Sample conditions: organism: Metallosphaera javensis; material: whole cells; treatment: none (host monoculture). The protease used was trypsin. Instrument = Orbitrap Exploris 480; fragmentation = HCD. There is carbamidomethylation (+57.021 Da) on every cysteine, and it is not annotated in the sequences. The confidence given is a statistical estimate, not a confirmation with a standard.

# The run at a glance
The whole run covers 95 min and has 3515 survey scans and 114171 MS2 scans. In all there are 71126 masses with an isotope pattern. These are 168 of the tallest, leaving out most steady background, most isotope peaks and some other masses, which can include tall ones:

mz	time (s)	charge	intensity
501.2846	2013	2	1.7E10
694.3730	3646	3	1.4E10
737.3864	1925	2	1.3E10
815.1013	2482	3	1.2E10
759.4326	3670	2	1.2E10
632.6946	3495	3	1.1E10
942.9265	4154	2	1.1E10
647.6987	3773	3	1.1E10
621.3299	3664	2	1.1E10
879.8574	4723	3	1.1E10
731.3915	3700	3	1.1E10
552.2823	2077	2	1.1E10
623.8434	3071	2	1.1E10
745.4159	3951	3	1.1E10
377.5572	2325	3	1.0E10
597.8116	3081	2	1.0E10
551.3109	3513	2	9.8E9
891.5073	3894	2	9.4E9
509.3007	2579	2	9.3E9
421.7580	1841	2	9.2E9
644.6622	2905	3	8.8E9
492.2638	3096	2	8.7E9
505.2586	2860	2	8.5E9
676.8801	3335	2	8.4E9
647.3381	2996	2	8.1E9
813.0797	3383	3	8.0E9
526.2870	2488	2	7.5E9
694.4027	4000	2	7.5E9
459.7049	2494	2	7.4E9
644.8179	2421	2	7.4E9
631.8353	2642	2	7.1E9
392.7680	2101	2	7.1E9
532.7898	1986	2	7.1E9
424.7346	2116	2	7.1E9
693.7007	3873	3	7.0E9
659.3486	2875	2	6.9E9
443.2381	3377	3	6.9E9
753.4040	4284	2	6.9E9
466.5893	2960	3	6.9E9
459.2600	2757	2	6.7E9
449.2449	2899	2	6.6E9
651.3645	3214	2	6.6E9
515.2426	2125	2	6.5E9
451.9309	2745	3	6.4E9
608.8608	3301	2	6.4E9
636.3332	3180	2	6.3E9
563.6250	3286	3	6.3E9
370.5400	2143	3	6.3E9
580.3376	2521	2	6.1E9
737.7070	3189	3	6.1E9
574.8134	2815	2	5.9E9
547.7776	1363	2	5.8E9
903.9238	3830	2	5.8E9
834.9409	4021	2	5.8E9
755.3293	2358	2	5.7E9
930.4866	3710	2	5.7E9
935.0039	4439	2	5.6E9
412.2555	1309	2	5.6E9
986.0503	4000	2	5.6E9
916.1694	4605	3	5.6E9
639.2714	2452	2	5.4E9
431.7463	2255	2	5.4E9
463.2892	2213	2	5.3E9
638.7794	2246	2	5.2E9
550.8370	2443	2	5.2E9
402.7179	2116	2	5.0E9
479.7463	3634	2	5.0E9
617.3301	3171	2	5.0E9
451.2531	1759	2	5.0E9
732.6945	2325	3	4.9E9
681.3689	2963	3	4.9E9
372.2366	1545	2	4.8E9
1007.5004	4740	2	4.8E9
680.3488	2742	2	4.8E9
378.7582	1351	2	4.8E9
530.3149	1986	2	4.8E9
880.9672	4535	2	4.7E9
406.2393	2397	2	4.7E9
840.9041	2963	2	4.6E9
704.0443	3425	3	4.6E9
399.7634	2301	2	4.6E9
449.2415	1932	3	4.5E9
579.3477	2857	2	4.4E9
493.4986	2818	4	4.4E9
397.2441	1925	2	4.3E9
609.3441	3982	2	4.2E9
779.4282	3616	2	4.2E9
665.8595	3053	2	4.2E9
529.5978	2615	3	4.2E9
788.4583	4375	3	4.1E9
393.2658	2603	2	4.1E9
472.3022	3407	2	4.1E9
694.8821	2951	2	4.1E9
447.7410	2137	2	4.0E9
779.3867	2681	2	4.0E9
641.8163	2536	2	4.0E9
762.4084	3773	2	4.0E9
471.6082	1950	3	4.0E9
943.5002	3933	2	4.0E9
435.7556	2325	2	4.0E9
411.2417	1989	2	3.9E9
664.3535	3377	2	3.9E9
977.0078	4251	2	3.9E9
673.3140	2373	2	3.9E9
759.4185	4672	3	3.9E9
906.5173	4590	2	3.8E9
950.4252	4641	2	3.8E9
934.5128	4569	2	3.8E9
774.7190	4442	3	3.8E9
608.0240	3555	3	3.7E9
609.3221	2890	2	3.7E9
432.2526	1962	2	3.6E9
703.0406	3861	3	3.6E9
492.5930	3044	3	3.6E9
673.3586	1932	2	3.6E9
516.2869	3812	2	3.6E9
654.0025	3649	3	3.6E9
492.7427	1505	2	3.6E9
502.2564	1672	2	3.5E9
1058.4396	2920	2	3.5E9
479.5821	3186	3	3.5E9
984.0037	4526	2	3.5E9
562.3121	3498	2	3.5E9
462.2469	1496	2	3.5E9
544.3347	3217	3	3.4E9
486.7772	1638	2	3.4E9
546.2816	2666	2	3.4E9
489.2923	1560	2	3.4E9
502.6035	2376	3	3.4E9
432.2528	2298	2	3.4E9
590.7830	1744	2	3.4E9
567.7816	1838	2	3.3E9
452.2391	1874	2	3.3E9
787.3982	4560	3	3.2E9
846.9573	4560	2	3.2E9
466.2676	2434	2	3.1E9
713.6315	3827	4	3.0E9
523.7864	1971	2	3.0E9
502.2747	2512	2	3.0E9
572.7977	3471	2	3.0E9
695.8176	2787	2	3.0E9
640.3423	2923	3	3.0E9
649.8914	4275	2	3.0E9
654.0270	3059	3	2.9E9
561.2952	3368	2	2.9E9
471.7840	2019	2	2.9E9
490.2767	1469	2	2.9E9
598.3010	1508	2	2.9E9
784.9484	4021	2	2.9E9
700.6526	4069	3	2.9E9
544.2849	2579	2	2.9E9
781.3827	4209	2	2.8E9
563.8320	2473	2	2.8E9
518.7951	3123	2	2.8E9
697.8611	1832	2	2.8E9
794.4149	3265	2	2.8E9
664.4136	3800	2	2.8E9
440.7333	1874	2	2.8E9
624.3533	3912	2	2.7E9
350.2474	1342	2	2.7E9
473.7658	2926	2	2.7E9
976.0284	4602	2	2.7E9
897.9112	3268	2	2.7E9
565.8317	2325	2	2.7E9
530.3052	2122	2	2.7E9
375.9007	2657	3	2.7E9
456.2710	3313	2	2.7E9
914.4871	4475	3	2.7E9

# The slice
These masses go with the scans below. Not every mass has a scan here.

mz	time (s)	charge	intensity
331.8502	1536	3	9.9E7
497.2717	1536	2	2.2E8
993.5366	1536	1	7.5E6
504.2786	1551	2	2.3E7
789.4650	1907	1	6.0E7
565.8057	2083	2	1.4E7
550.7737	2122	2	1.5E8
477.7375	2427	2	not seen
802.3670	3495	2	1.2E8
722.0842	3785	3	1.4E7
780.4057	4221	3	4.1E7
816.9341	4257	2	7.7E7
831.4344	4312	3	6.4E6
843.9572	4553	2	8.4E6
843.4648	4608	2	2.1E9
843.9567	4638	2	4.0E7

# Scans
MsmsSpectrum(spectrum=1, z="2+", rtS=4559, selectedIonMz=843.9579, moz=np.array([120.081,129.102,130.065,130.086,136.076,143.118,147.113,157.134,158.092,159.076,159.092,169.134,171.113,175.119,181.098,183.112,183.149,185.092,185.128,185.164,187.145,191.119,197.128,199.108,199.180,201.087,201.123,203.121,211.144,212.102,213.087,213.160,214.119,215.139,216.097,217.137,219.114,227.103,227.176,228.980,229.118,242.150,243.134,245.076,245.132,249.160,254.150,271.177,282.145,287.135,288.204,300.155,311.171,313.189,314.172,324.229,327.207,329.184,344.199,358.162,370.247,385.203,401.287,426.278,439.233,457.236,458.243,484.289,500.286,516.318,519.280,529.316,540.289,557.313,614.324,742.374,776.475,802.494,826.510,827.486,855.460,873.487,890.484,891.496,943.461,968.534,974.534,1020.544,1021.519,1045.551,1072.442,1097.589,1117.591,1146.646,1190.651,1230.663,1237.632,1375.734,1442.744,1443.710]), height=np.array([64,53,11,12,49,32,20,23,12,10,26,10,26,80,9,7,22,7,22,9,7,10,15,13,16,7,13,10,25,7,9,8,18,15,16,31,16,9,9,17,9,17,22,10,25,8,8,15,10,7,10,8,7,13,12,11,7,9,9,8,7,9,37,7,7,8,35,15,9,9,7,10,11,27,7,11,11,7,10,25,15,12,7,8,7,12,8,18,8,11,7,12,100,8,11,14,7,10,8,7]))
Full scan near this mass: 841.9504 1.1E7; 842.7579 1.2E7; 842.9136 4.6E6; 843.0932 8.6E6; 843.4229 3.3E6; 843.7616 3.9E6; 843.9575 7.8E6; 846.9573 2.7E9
Fragment assignments: 175.119 y1 +R, 288.204 y2 +I, 401.287 y3 +L, 516.318 y4 +N[Deamidated], 776.475 y6 +LF, 891.496 y7 +D, 1020.544 y8 +E, 1117.591 y9 +P, 1230.663 y10 +I, 171.113 b2 +GL, 242.150 b3 +A, 329.184 b4 +S, 457.236 b5 +Q, 158.092 y1-NH3, 271.177 y2-NH3, 873.487 y7-H2O, 311.171 b4-H2O, 439.233 b5-H2O, 143.118 a2, 287.135 int ASQ, 358.162 int EDL, 120.081 imm(F)
Top hit: GLASQIPEDLFN[Deamidated]LIR
How sure: 99%

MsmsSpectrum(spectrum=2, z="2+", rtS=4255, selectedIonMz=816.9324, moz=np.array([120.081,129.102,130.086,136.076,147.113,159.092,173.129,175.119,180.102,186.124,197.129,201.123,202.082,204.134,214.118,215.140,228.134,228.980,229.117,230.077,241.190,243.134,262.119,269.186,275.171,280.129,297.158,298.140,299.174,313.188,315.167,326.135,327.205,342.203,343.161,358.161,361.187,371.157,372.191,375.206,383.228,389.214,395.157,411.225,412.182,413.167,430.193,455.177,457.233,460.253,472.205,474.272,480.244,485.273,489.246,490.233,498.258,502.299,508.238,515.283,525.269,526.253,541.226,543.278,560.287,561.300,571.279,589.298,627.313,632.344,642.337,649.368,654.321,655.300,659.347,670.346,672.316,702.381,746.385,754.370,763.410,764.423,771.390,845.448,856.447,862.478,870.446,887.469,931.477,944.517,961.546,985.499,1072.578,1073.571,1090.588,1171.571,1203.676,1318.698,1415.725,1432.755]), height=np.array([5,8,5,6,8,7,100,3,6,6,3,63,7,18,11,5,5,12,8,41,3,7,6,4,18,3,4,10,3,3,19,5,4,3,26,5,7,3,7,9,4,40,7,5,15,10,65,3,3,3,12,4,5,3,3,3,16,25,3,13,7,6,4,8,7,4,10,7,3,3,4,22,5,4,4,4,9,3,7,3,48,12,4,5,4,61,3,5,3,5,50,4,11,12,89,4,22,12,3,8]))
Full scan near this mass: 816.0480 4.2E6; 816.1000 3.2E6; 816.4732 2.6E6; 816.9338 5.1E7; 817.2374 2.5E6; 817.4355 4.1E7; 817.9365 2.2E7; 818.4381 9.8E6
Fragment assignments: 147.113 y1 +K, 204.134 y2 +G, 275.171 y3 +A, 389.214 y4 +N, 502.299 y5 +L, 649.368 y6 +F, 763.410 y7 +N, 862.478 y8 +V, 961.546 y9 +V, 1090.588 y10 +E, 1203.676 y11 +I, 1318.698 y12 +D, 1432.755 y13 +N, 201.123 b2 +SL, 315.167 b3 +N, 430.193 b4 +D, 543.278 b5 +I, 672.316 b6 +E, 771.390 b7 +V, 129.102 y1-H2O, 130.086 y1-NH3, 186.124 y2-H2O, 372.191 y4-NH3, 485.273 y5-NH3, 632.344 y6-NH3, 746.385 y7-NH3, 845.448 y8-NH3, 944.517 y9-NH3, 1072.578 y10-H2O, 1073.571 y10-NH3, 1415.725 y13-NH3, 297.158 b3-H2O, 298.140 b3-NH3, 412.182 b4-H2O, 413.167 b4-NH3, 525.269 b5-H2O, 526.253 b5-NH3, 655.300 b6-NH3, 173.129 a2, 515.283 a5, 202.082 int ND-CO, 214.118 int VN, 215.140 int IE-CO, 228.134 int LN, 229.117 int DI, 230.077 int ND, 243.134 int IE, 262.119 int NF, 313.188 int VVN, 342.203 int IEV, 343.161 int LND, 358.161 int DIE, 361.187 int VNF, 460.253 int VVNF, 472.205 int NDIE, 474.272 int VNFL, 489.246 int NFLN, 120.081 imm(F)
Top hit: SLNDIEVVNFLNAGK
How sure: 99%

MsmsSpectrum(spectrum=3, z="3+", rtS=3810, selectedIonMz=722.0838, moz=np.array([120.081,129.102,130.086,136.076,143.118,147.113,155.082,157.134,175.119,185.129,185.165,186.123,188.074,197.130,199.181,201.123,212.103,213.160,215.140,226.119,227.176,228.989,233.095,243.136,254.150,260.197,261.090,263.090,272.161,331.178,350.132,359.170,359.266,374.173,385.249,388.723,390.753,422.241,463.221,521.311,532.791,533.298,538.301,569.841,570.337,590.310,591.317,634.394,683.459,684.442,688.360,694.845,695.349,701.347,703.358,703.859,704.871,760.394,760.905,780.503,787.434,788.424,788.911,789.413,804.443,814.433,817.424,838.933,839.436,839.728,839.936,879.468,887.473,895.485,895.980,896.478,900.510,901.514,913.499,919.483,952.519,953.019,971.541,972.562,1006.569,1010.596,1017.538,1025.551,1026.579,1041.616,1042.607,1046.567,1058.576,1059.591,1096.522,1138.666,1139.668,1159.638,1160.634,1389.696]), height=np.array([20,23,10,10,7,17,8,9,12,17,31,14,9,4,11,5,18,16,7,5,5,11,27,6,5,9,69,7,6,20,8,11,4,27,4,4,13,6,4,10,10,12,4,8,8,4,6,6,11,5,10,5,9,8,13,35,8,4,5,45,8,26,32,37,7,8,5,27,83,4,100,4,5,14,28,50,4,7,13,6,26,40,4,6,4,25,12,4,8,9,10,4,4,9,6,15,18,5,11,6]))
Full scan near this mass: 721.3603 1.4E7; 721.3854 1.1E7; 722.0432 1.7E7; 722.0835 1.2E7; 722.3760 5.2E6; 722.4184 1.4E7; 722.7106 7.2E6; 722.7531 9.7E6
Fragment assignments: 147.113 y1 +K, 260.197 y2 +L, 359.266 y3 +V, 780.503 y7, 390.753 y7²⁺, 1041.616 y10 +GGF, 521.311 y10²⁺, 1138.666 y11 +P, 569.841 y11²⁺, 213.160 b2 +IV, 913.499 b8, 1026.579 b9 +I, 953.019 b18²⁺, 129.102 y1-H2O, 130.086 y1-NH3, 895.485 b8-H2O, 896.478 b8-NH3, 185.165 a2, 212.103 int PGG, 359.170 int PGGF, 422.241 int PPNI, 634.394 int PPNIVL, 120.081 imm(F), 570.337 y11²⁺+i, 1139.668 y11+i
Top hit: IVLNDKTEIPGGFPPNIVLK
How sure: 90%

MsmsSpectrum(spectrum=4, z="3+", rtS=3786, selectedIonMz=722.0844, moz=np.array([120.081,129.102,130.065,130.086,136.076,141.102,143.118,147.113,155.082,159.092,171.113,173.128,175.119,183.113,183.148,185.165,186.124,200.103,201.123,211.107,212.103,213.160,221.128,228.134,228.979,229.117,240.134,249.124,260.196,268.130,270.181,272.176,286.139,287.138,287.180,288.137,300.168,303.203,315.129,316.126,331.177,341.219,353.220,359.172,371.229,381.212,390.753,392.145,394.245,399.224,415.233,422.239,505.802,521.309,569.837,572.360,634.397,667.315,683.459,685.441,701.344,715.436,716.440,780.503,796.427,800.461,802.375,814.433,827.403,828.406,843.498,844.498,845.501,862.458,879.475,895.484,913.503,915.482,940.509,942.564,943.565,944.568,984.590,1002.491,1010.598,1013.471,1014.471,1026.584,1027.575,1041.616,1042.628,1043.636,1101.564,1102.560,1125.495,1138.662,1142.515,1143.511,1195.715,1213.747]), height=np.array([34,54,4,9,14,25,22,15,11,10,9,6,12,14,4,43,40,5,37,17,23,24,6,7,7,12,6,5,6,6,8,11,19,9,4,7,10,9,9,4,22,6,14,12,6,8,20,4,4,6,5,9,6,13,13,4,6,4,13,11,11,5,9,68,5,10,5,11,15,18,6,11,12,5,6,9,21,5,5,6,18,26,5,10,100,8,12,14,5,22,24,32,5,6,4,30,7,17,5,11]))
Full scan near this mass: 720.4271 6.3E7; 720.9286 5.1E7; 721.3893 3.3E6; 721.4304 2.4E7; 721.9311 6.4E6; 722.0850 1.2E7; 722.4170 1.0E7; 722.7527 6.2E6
Same precursor as scan 3 and at about the same time. Shared peaks include scan 3's y1, y2, y7, y7²⁺, y10, y10²⁺, y11 and y11²⁺.
Fragment assignments: 147.113 y1 +K, 260.196 y2 +L, 780.503 y7, 390.753 y7²⁺, 984.590 y9 +GF, 1041.616 y10 +G, 521.309 y10²⁺, 1138.662 y11 +P, 569.837 y11²⁺, 213.160 b2 +IV, 913.503 b8, 1026.584 b9 +I, 129.102 y1-H2O, 130.086 y1-NH3, 895.484 b8-H2O, 185.165 a2, 212.103 int PGG, 359.172 int PGGF, 422.239 int PPNI, 634.397 int PPNIVL, 120.081 imm(F), 1042.628 y10+i
Top hit: IVLNDKTEIPGGFPPNIVLK
How sure: 90%

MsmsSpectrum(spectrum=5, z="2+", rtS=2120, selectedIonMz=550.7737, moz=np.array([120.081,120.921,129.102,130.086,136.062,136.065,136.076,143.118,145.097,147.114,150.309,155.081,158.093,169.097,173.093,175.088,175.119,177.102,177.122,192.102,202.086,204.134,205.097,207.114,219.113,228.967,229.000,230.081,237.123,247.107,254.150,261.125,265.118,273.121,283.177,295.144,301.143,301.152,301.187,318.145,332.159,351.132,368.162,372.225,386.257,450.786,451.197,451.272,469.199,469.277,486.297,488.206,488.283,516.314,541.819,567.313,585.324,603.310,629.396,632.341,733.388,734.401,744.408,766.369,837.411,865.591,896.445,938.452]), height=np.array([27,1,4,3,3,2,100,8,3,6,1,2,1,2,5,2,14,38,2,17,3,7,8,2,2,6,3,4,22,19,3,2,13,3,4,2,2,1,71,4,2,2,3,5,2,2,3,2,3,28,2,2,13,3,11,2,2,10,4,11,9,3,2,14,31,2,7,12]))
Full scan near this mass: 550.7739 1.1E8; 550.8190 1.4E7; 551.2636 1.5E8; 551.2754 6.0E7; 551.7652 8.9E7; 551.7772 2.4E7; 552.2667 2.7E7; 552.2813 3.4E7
Fragment assignments: 147.114 y1 +K, 204.134 y2 +G, 301.187 y3 +P, 372.225 y4 +A, 469.277 y5 +P, 632.341 y6 +Y, 733.388 y7 +T, 896.445 y8 +Y, 205.097 b2 +GF, 368.162 b3 +Y, 129.102 y1-H2O, 130.086 y1-NH3, 283.177 y3-H2O, 451.197 b4-H2O, 177.102 a2, 155.081 int PG, 169.097 int PA, 261.125 int YP, 332.159 int YPA, 120.081 imm(F), 136.076 imm(Y)
Top hit: GFYTYPAPGK
How sure: 99%
Probably mixed in: YTAYDALER (2+, m/z 551.26): 175.119 y1, 265.118 b2, 488.283 y4, 603.310 y5, 766.369 y6, 837.411 y7, 938.452 y8

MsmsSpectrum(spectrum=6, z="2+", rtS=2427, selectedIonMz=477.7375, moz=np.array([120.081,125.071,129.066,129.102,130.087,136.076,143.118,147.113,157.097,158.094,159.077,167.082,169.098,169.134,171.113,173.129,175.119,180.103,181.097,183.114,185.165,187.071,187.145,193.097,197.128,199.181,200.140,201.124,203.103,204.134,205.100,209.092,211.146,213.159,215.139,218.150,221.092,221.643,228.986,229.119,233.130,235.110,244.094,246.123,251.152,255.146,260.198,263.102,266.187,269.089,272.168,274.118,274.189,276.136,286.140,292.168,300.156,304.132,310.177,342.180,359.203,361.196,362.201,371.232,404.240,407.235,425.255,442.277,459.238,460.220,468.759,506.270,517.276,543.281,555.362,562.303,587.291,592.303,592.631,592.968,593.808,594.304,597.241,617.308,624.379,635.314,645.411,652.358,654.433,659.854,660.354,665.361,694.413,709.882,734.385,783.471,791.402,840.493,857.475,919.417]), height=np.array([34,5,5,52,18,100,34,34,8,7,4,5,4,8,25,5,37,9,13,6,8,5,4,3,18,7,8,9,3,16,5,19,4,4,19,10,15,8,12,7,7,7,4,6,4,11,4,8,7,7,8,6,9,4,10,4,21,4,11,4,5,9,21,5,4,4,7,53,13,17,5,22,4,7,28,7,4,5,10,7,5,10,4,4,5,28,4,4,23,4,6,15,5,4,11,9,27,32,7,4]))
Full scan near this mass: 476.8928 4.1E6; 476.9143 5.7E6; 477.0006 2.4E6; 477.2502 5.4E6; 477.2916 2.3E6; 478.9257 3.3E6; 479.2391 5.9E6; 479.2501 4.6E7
Fragment assignments: 175.119 y1 +R, 272.168 y2 +P, 359.203 y3 +S, 506.270 y4 +F, 635.314 y5 +E, 734.385 y6 +V, 791.402 y7 +G, 221.092 b2 +YG, 158.094 y1-NH3, 255.146 y2-NH3, 342.180 y3-NH3, 617.308 y5-H2O, 193.097 a2, 292.168 a3, 286.140 int GVE, 120.081 imm(F), 136.076 imm(Y)
Top hit: YGVEFSPR
How sure: 99%

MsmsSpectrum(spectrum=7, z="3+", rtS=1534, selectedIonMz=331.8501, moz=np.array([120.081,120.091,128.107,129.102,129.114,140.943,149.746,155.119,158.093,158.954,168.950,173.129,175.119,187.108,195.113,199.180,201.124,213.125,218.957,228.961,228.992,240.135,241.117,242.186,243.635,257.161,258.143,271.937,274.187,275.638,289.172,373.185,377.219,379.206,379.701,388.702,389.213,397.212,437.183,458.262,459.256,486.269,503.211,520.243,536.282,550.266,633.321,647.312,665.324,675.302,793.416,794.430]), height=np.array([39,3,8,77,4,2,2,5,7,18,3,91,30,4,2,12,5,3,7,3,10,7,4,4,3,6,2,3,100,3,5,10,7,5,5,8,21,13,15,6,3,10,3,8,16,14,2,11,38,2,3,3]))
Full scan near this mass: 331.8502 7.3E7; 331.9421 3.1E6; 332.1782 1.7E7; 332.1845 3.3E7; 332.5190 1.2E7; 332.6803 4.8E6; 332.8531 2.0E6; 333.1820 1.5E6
Fragment assignments: 175.119 y1 +R, 274.187 y2 +V, 389.213 y3 +D, 195.113 y3²⁺, 536.282 y4 +F, 665.324 y5 +E, 793.416 y6 +K, 397.212 y6²⁺, 201.124 b2 +SI, 458.262 b4 +KE, 158.093 y1-NH3, 257.161 y2-NH3, 647.312 y5-H2O, 388.702 y6-NH3²⁺, 173.129 a2, 240.135 int KE-H2O, 242.186 int IK, 258.143 int KE, 520.243 int KEFD, 120.081 imm(F), 129.114 imm(R)
Top hit: SIKEFDVR
How sure: 99%

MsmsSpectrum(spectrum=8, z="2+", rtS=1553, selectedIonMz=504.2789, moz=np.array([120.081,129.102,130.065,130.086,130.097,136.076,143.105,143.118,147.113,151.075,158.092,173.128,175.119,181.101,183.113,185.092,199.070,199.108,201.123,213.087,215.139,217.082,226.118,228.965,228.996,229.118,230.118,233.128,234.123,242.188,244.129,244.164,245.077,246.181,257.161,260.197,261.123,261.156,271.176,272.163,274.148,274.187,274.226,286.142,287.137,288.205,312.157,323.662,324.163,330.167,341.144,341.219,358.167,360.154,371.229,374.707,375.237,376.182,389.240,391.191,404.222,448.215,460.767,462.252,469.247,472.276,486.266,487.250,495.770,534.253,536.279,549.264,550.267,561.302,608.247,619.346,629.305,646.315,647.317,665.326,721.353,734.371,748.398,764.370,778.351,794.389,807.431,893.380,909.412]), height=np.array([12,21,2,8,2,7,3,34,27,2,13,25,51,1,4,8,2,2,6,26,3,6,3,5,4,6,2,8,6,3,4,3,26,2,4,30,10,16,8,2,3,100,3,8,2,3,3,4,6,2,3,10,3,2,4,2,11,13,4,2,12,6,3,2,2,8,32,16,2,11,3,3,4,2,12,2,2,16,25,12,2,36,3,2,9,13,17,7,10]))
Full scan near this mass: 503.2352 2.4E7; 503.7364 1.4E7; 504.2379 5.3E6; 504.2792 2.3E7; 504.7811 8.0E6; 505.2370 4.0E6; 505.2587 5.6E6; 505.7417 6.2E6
Against scan 7, the neutral mass is about 14.01 Da heavier. Recurring here: that scan's b2, y1, y2, y4 and y5. Shifted by that mass, divided by the ion's charge: that scan's b4 to 472.276, y6 to 807.431, y6²⁺ to 404.222.
Fragment assignments: 175.119 y1 +R, 274.187 y2 +V, 536.279 y4 +FD, 665.326 y5 +E, 807.431 y6 +K[Methyl], 404.222 y6²⁺, 460.767 y7²⁺ +I, 201.123 b2 +SI, 472.276 b4 +K[Methyl]E, 619.346 b5 +F, 734.371 b6 +D, 158.092 y1-NH3, 257.161 y2-NH3, 647.317 y5-H2O, 324.163 y5-H2O²⁺, 183.113 b2-H2O, 173.128 a2, 495.770 precursor-NH3²⁺, 534.253 int K[Methyl]EFD, 120.081 imm(F)
Top hit: SIK[Methyl]EFDVR
How sure: 90%

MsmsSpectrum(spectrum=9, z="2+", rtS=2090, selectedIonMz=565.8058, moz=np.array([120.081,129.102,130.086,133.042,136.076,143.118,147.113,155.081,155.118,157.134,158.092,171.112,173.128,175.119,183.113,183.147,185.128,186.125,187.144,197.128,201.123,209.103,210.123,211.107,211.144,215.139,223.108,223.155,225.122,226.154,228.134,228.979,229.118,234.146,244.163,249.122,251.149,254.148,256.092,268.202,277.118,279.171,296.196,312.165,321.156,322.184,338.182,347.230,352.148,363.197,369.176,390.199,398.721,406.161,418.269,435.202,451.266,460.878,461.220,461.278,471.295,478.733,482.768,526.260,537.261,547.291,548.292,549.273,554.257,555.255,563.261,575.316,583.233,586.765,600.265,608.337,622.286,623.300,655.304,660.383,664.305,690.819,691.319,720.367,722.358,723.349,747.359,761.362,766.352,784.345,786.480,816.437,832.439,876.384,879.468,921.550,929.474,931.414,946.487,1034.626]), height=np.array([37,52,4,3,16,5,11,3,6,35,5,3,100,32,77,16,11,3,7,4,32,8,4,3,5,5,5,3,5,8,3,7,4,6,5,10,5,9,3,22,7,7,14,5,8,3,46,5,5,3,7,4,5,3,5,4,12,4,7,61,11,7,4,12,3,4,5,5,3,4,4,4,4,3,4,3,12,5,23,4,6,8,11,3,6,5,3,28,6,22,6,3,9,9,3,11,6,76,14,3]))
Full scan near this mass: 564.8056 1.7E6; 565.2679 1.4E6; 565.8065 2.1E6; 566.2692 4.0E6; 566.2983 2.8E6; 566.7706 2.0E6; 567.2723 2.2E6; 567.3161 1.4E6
Fragment assignments: 147.113 y1 +K, 234.146 y2 +S, 347.230 y3 +I, 418.269 y4 +A, 832.439 y8, 946.487 y9 +N, 185.128 b2 +AL, 600.265 b6, 129.102 y1-H2O, 130.086 y1-NH3, 322.184 y6-NH3²⁺, 929.474 y9-NH3, 338.182 b4-H2O, 583.233 b6-NH3, 879.468 b9-H2O, 157.134 a2
Top hit: ALNGDELAISK
How sure: 90%
Probably mixed in: TVFEEYTSR (2+, m/z 566.27): 175.119 y1, 201.123 b2, 363.197 y3, 526.260 y4, 655.304 y5, 784.345 y6, 931.414 y7

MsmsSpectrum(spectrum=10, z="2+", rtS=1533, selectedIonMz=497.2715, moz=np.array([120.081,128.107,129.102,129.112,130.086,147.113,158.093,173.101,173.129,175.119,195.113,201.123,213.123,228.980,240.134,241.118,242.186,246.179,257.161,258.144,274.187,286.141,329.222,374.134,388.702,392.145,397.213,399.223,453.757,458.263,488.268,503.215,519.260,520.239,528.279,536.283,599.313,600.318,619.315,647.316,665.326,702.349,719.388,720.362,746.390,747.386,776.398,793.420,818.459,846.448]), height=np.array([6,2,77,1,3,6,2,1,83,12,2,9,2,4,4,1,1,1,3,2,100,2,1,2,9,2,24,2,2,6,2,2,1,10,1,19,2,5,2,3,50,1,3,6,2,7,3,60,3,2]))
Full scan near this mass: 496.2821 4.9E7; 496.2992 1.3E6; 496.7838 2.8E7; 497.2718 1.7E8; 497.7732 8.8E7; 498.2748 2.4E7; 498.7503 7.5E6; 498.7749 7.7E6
The same neutral mass as scan 7, at another charge and at about the same time. Shared peaks include scan 7's b2, b4, y1, y2, y4, y5, y6 and y6²⁺.
Fragment assignments: 175.119 y1 +R, 274.187 y2 +V, 536.283 y4 +FD, 665.326 y5 +E, 793.420 y6 +K, 397.213 y6²⁺, 453.757 y7²⁺ +I, 201.123 b2 +SI, 329.222 b3 +K, 458.263 b4 +E, 720.362 b6 +FD, 158.093 y1-NH3, 257.161 y2-NH3, 519.260 y4-NH3, 647.316 y5-H2O, 776.398 y6-NH3, 388.702 y6-NH3²⁺, 702.349 b6-H2O, 173.129 a2, 488.268 precursor-H2O²⁺, 240.134 int KE-H2O, 242.186 int IK, 258.144 int KE, 374.134 int EFD-H2O, 392.145 int EFD, 520.239 int KEFD, 120.081 imm(F), 129.112 imm(R)
Top hit: SIKEFDVR
How sure: 99%

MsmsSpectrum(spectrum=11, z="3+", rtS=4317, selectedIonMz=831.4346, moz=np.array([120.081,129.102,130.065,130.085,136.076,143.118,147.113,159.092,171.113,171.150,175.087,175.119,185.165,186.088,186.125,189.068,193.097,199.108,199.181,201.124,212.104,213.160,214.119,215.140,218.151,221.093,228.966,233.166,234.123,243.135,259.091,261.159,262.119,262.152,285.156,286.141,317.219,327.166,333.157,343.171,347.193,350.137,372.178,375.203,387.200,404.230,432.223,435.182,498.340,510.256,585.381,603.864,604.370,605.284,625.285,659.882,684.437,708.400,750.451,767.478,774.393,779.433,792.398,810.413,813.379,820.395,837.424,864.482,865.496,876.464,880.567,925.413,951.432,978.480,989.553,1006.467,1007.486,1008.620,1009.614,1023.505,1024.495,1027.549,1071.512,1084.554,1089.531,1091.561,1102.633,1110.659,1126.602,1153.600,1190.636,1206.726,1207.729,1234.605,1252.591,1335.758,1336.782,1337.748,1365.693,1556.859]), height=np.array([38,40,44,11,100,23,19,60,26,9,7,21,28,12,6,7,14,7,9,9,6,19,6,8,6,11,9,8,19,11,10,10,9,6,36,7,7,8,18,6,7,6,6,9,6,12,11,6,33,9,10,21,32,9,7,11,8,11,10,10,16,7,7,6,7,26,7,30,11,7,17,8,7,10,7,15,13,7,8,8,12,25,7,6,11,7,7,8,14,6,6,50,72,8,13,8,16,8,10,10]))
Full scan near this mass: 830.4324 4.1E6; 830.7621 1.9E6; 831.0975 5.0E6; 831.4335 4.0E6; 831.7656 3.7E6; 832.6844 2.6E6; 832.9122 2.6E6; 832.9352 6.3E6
Fragment assignments: 147.113 y1 +K, 218.151 y2 +A, 317.219 y3 +V, 708.400 y6 +YDI, 404.230 y7²⁺ +V, 864.482 y8 +G, 1027.549 y9 +Y, 1126.602 y10 +V, 1089.531 b10, 1252.591 b11 +Y, 1365.693 b12 +I, 129.102 y1-H2O, 130.085 y1-NH3, 201.124 y2-NH3, 1071.512 b10-H2O, 136.076 imm(Y)
Top hit: LKGMNEVSETYIVYGVYDIVAK picked at isotope +1
How sure: 90%

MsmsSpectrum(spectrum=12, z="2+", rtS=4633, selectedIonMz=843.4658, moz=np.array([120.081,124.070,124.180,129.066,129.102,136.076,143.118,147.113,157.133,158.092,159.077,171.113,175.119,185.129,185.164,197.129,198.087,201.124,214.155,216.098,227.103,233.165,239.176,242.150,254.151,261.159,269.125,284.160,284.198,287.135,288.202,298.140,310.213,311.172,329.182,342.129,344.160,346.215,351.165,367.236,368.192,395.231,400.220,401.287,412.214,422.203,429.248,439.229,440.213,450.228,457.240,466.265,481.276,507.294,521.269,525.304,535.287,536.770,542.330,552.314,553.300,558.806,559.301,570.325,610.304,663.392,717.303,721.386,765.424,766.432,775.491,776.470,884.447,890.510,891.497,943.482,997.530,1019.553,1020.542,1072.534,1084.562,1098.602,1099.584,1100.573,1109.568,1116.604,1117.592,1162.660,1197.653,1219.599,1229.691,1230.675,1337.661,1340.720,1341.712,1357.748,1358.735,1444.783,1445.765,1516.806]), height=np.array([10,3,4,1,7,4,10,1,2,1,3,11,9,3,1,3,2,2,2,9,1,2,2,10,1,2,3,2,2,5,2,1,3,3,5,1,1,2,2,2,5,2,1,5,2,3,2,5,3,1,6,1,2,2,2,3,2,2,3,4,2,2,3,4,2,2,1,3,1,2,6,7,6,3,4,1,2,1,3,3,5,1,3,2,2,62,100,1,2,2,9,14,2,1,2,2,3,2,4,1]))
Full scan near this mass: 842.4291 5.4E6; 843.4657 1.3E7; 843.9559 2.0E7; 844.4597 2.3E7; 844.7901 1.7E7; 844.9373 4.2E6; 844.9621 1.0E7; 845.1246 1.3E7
Against scan 1, this peptide measures about 0.98 Da lighter. Shared peaks include scan 1's b2, b3, b4, b5, y1, y2 and y3. Moved by the same mass: that scan's y7 to 890.510, y8 to 1019.553, y9 to 1116.604, y10 to 1229.691.
Fragment assignments: 175.119 y1 +R, 288.202 y2 +I, 401.287 y3 +L, 890.510 y7, 1019.553 y8 +E, 1116.604 y9 +P, 558.806 y9²⁺, 1229.691 y10 +I, 1357.748 y11 +Q, 1444.783 y12 +S, 171.113 b2 +GL, 242.150 b3 +A, 329.182 b4 +S, 457.240 b5 +Q, 570.325 b6 +I, 158.092 y1-NH3, 1098.602 y9-H2O, 1099.584 y9-NH3, 1340.720 y11-NH3, 311.172 b4-H2O, 439.229 b5-H2O, 440.213 b5-NH3, 552.314 b6-H2O, 553.300 b6-NH3, 143.118 a2, 214.155 a3, 429.248 a5, 542.330 a6, 269.125 int ASQ-H2O, 287.135 int ASQ, 342.129 int PED, 400.220 int LASQ, 120.081 imm(F)
Top hit: GLASQIPEDLFNLIR
How sure: 99%

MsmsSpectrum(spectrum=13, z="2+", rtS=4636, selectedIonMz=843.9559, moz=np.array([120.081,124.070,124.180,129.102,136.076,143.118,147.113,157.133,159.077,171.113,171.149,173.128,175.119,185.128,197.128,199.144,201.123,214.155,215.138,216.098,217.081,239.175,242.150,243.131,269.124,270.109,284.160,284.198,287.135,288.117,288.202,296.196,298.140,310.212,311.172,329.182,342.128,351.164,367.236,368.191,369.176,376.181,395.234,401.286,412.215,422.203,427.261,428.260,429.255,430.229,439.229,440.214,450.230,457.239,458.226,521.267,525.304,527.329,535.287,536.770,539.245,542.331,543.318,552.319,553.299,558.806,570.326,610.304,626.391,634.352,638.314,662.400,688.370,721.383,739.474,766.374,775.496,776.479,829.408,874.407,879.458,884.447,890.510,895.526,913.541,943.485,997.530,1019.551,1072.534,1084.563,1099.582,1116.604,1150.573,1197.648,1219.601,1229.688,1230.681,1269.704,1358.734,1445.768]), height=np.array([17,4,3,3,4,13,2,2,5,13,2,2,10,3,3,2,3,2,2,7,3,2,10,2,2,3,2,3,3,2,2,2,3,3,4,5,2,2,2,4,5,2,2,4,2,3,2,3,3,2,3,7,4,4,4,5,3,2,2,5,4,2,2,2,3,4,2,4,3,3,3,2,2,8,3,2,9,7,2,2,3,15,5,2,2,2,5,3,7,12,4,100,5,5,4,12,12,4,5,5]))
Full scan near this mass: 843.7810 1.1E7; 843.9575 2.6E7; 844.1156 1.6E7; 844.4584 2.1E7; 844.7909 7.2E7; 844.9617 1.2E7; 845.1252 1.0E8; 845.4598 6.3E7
Same precursor as scan 1. A modification may sit on another residue here, which would move the fragments between the two sites. The peaks in common include scan 1's b2, b3, b4, y1, y2 and y3.
Fragment assignments: 175.119 y1 +R, 288.202 y2 +I, 401.286 y3 +L, 662.400 y5 +FN, 890.510 y7 +DL, 1019.551 y8 +E, 1116.604 y9 +P, 558.806 y9²⁺, 1229.688 y10 +I, 1358.734 y11 +Q[Deamidated], 1445.768 y12 +S, 171.113 b2 +GL, 242.150 b3 +A, 329.182 b4 +S, 458.226 b5 +Q[Deamidated], 1099.582 y9-NH3, 311.172 b4-H2O, 440.214 b5-H2O, 553.299 b6-H2O, 143.118 a2, 214.155 a3, 430.229 a5, 157.133 int LA-CO, 159.077 int AS, 185.128 int LA, 217.081 int SQ[Deamidated], 270.109 int ASQ[Deamidated]-H2O, 288.117 int ASQ[Deamidated], 342.128 int PED, 120.081 imm(F), 1230.681 y10+i
Top hit: GLASQ[Deamidated]IPEDLFNLIR
How sure: 95%

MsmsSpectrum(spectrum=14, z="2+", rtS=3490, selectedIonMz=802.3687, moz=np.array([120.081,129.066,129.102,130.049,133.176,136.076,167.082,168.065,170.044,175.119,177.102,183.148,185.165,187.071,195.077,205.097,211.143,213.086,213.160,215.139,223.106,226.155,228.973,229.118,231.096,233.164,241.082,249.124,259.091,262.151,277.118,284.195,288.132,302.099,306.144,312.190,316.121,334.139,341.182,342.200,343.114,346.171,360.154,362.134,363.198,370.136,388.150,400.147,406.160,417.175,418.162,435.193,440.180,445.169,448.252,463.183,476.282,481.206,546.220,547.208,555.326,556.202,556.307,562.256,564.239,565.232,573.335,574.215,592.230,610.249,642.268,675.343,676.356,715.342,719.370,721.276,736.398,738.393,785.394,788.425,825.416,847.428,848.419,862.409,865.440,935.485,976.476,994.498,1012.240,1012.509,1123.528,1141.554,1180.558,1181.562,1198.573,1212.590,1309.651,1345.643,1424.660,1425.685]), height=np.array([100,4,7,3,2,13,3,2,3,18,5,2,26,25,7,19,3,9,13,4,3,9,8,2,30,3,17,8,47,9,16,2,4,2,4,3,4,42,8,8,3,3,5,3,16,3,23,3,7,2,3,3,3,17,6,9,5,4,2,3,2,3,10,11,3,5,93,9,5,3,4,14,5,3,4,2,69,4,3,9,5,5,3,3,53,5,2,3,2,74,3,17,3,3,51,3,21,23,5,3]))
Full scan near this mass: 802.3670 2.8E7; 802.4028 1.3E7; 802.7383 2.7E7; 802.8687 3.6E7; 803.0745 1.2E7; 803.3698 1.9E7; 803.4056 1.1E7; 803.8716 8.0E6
Fragment assignments: 175.119 y1 +R, 262.151 y2 +S, 363.198 y3 +T, 476.282 y4 +I, 573.335 y5 +P, 736.398 y6 +Y, 865.440 y7 +E, 1012.509 y8 +F, 1141.554 y9 +E, 1198.573 y10 +G, 1345.643 y11 +F, 259.091 b2 +EE, 406.160 b3 +F, 463.183 b4 +G, 592.230 b5 +E, 346.171 y3-NH3, 555.326 y5-H2O, 556.307 y5-NH3, 719.370 y6-NH3, 847.428 y7-H2O, 848.419 y7-NH3, 994.498 y8-H2O, 1180.558 y10-H2O, 241.082 b2-H2O, 388.150 b3-H2O, 445.169 b4-H2O, 574.215 b5-H2O, 721.276 b6-H2O, 231.096 a2, 177.102 int FG-CO, 183.148 int PI-CO, 187.071 int GE, 205.097 int FG, 211.143 int PI, 215.139 int IT, 249.124 int EF-CO, 277.118 int EF, 312.190 int PIT, 334.139 int EFG, 440.180 int FEY, 481.206 int FGEF, 120.081 imm(F), 136.076 imm(Y), 1181.562 y10-H2O+i
Top hit: EEFGEFEYPITSR
How sure: 99%
Probably mixed in: LVEIGEDPKDPGGYFIINGSER (3+, m/z 802.40): 213.160 b2, 342.200 b3, 562.256 y5, 675.343 y6, 788.425 y7, 1309.651 y12

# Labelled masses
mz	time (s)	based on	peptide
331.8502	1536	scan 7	SIKEFDVR
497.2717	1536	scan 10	SIKEFDVR
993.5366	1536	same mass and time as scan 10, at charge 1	SIKEFDVR
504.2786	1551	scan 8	SIK[Methyl]EFDVR
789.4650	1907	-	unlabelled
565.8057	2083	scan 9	ALNGDELAISK
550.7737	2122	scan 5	GFYTYPAPGK
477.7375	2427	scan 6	YGVEFSPR
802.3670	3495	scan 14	EEFGEFEYPITSR
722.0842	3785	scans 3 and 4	IVLNDKTEIPGGFPPNIVLK
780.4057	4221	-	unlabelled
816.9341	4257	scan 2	SLNDIEVVNFLNAGK
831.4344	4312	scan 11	LKGMNEVSETYIVYGVYDIVAK picked at isotope +1
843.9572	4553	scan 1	GLASQIPEDLFN[Deamidated]LIR
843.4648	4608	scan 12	GLASQIPEDLFNLIR
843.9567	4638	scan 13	GLASQ[Deamidated]IPEDLFNLIR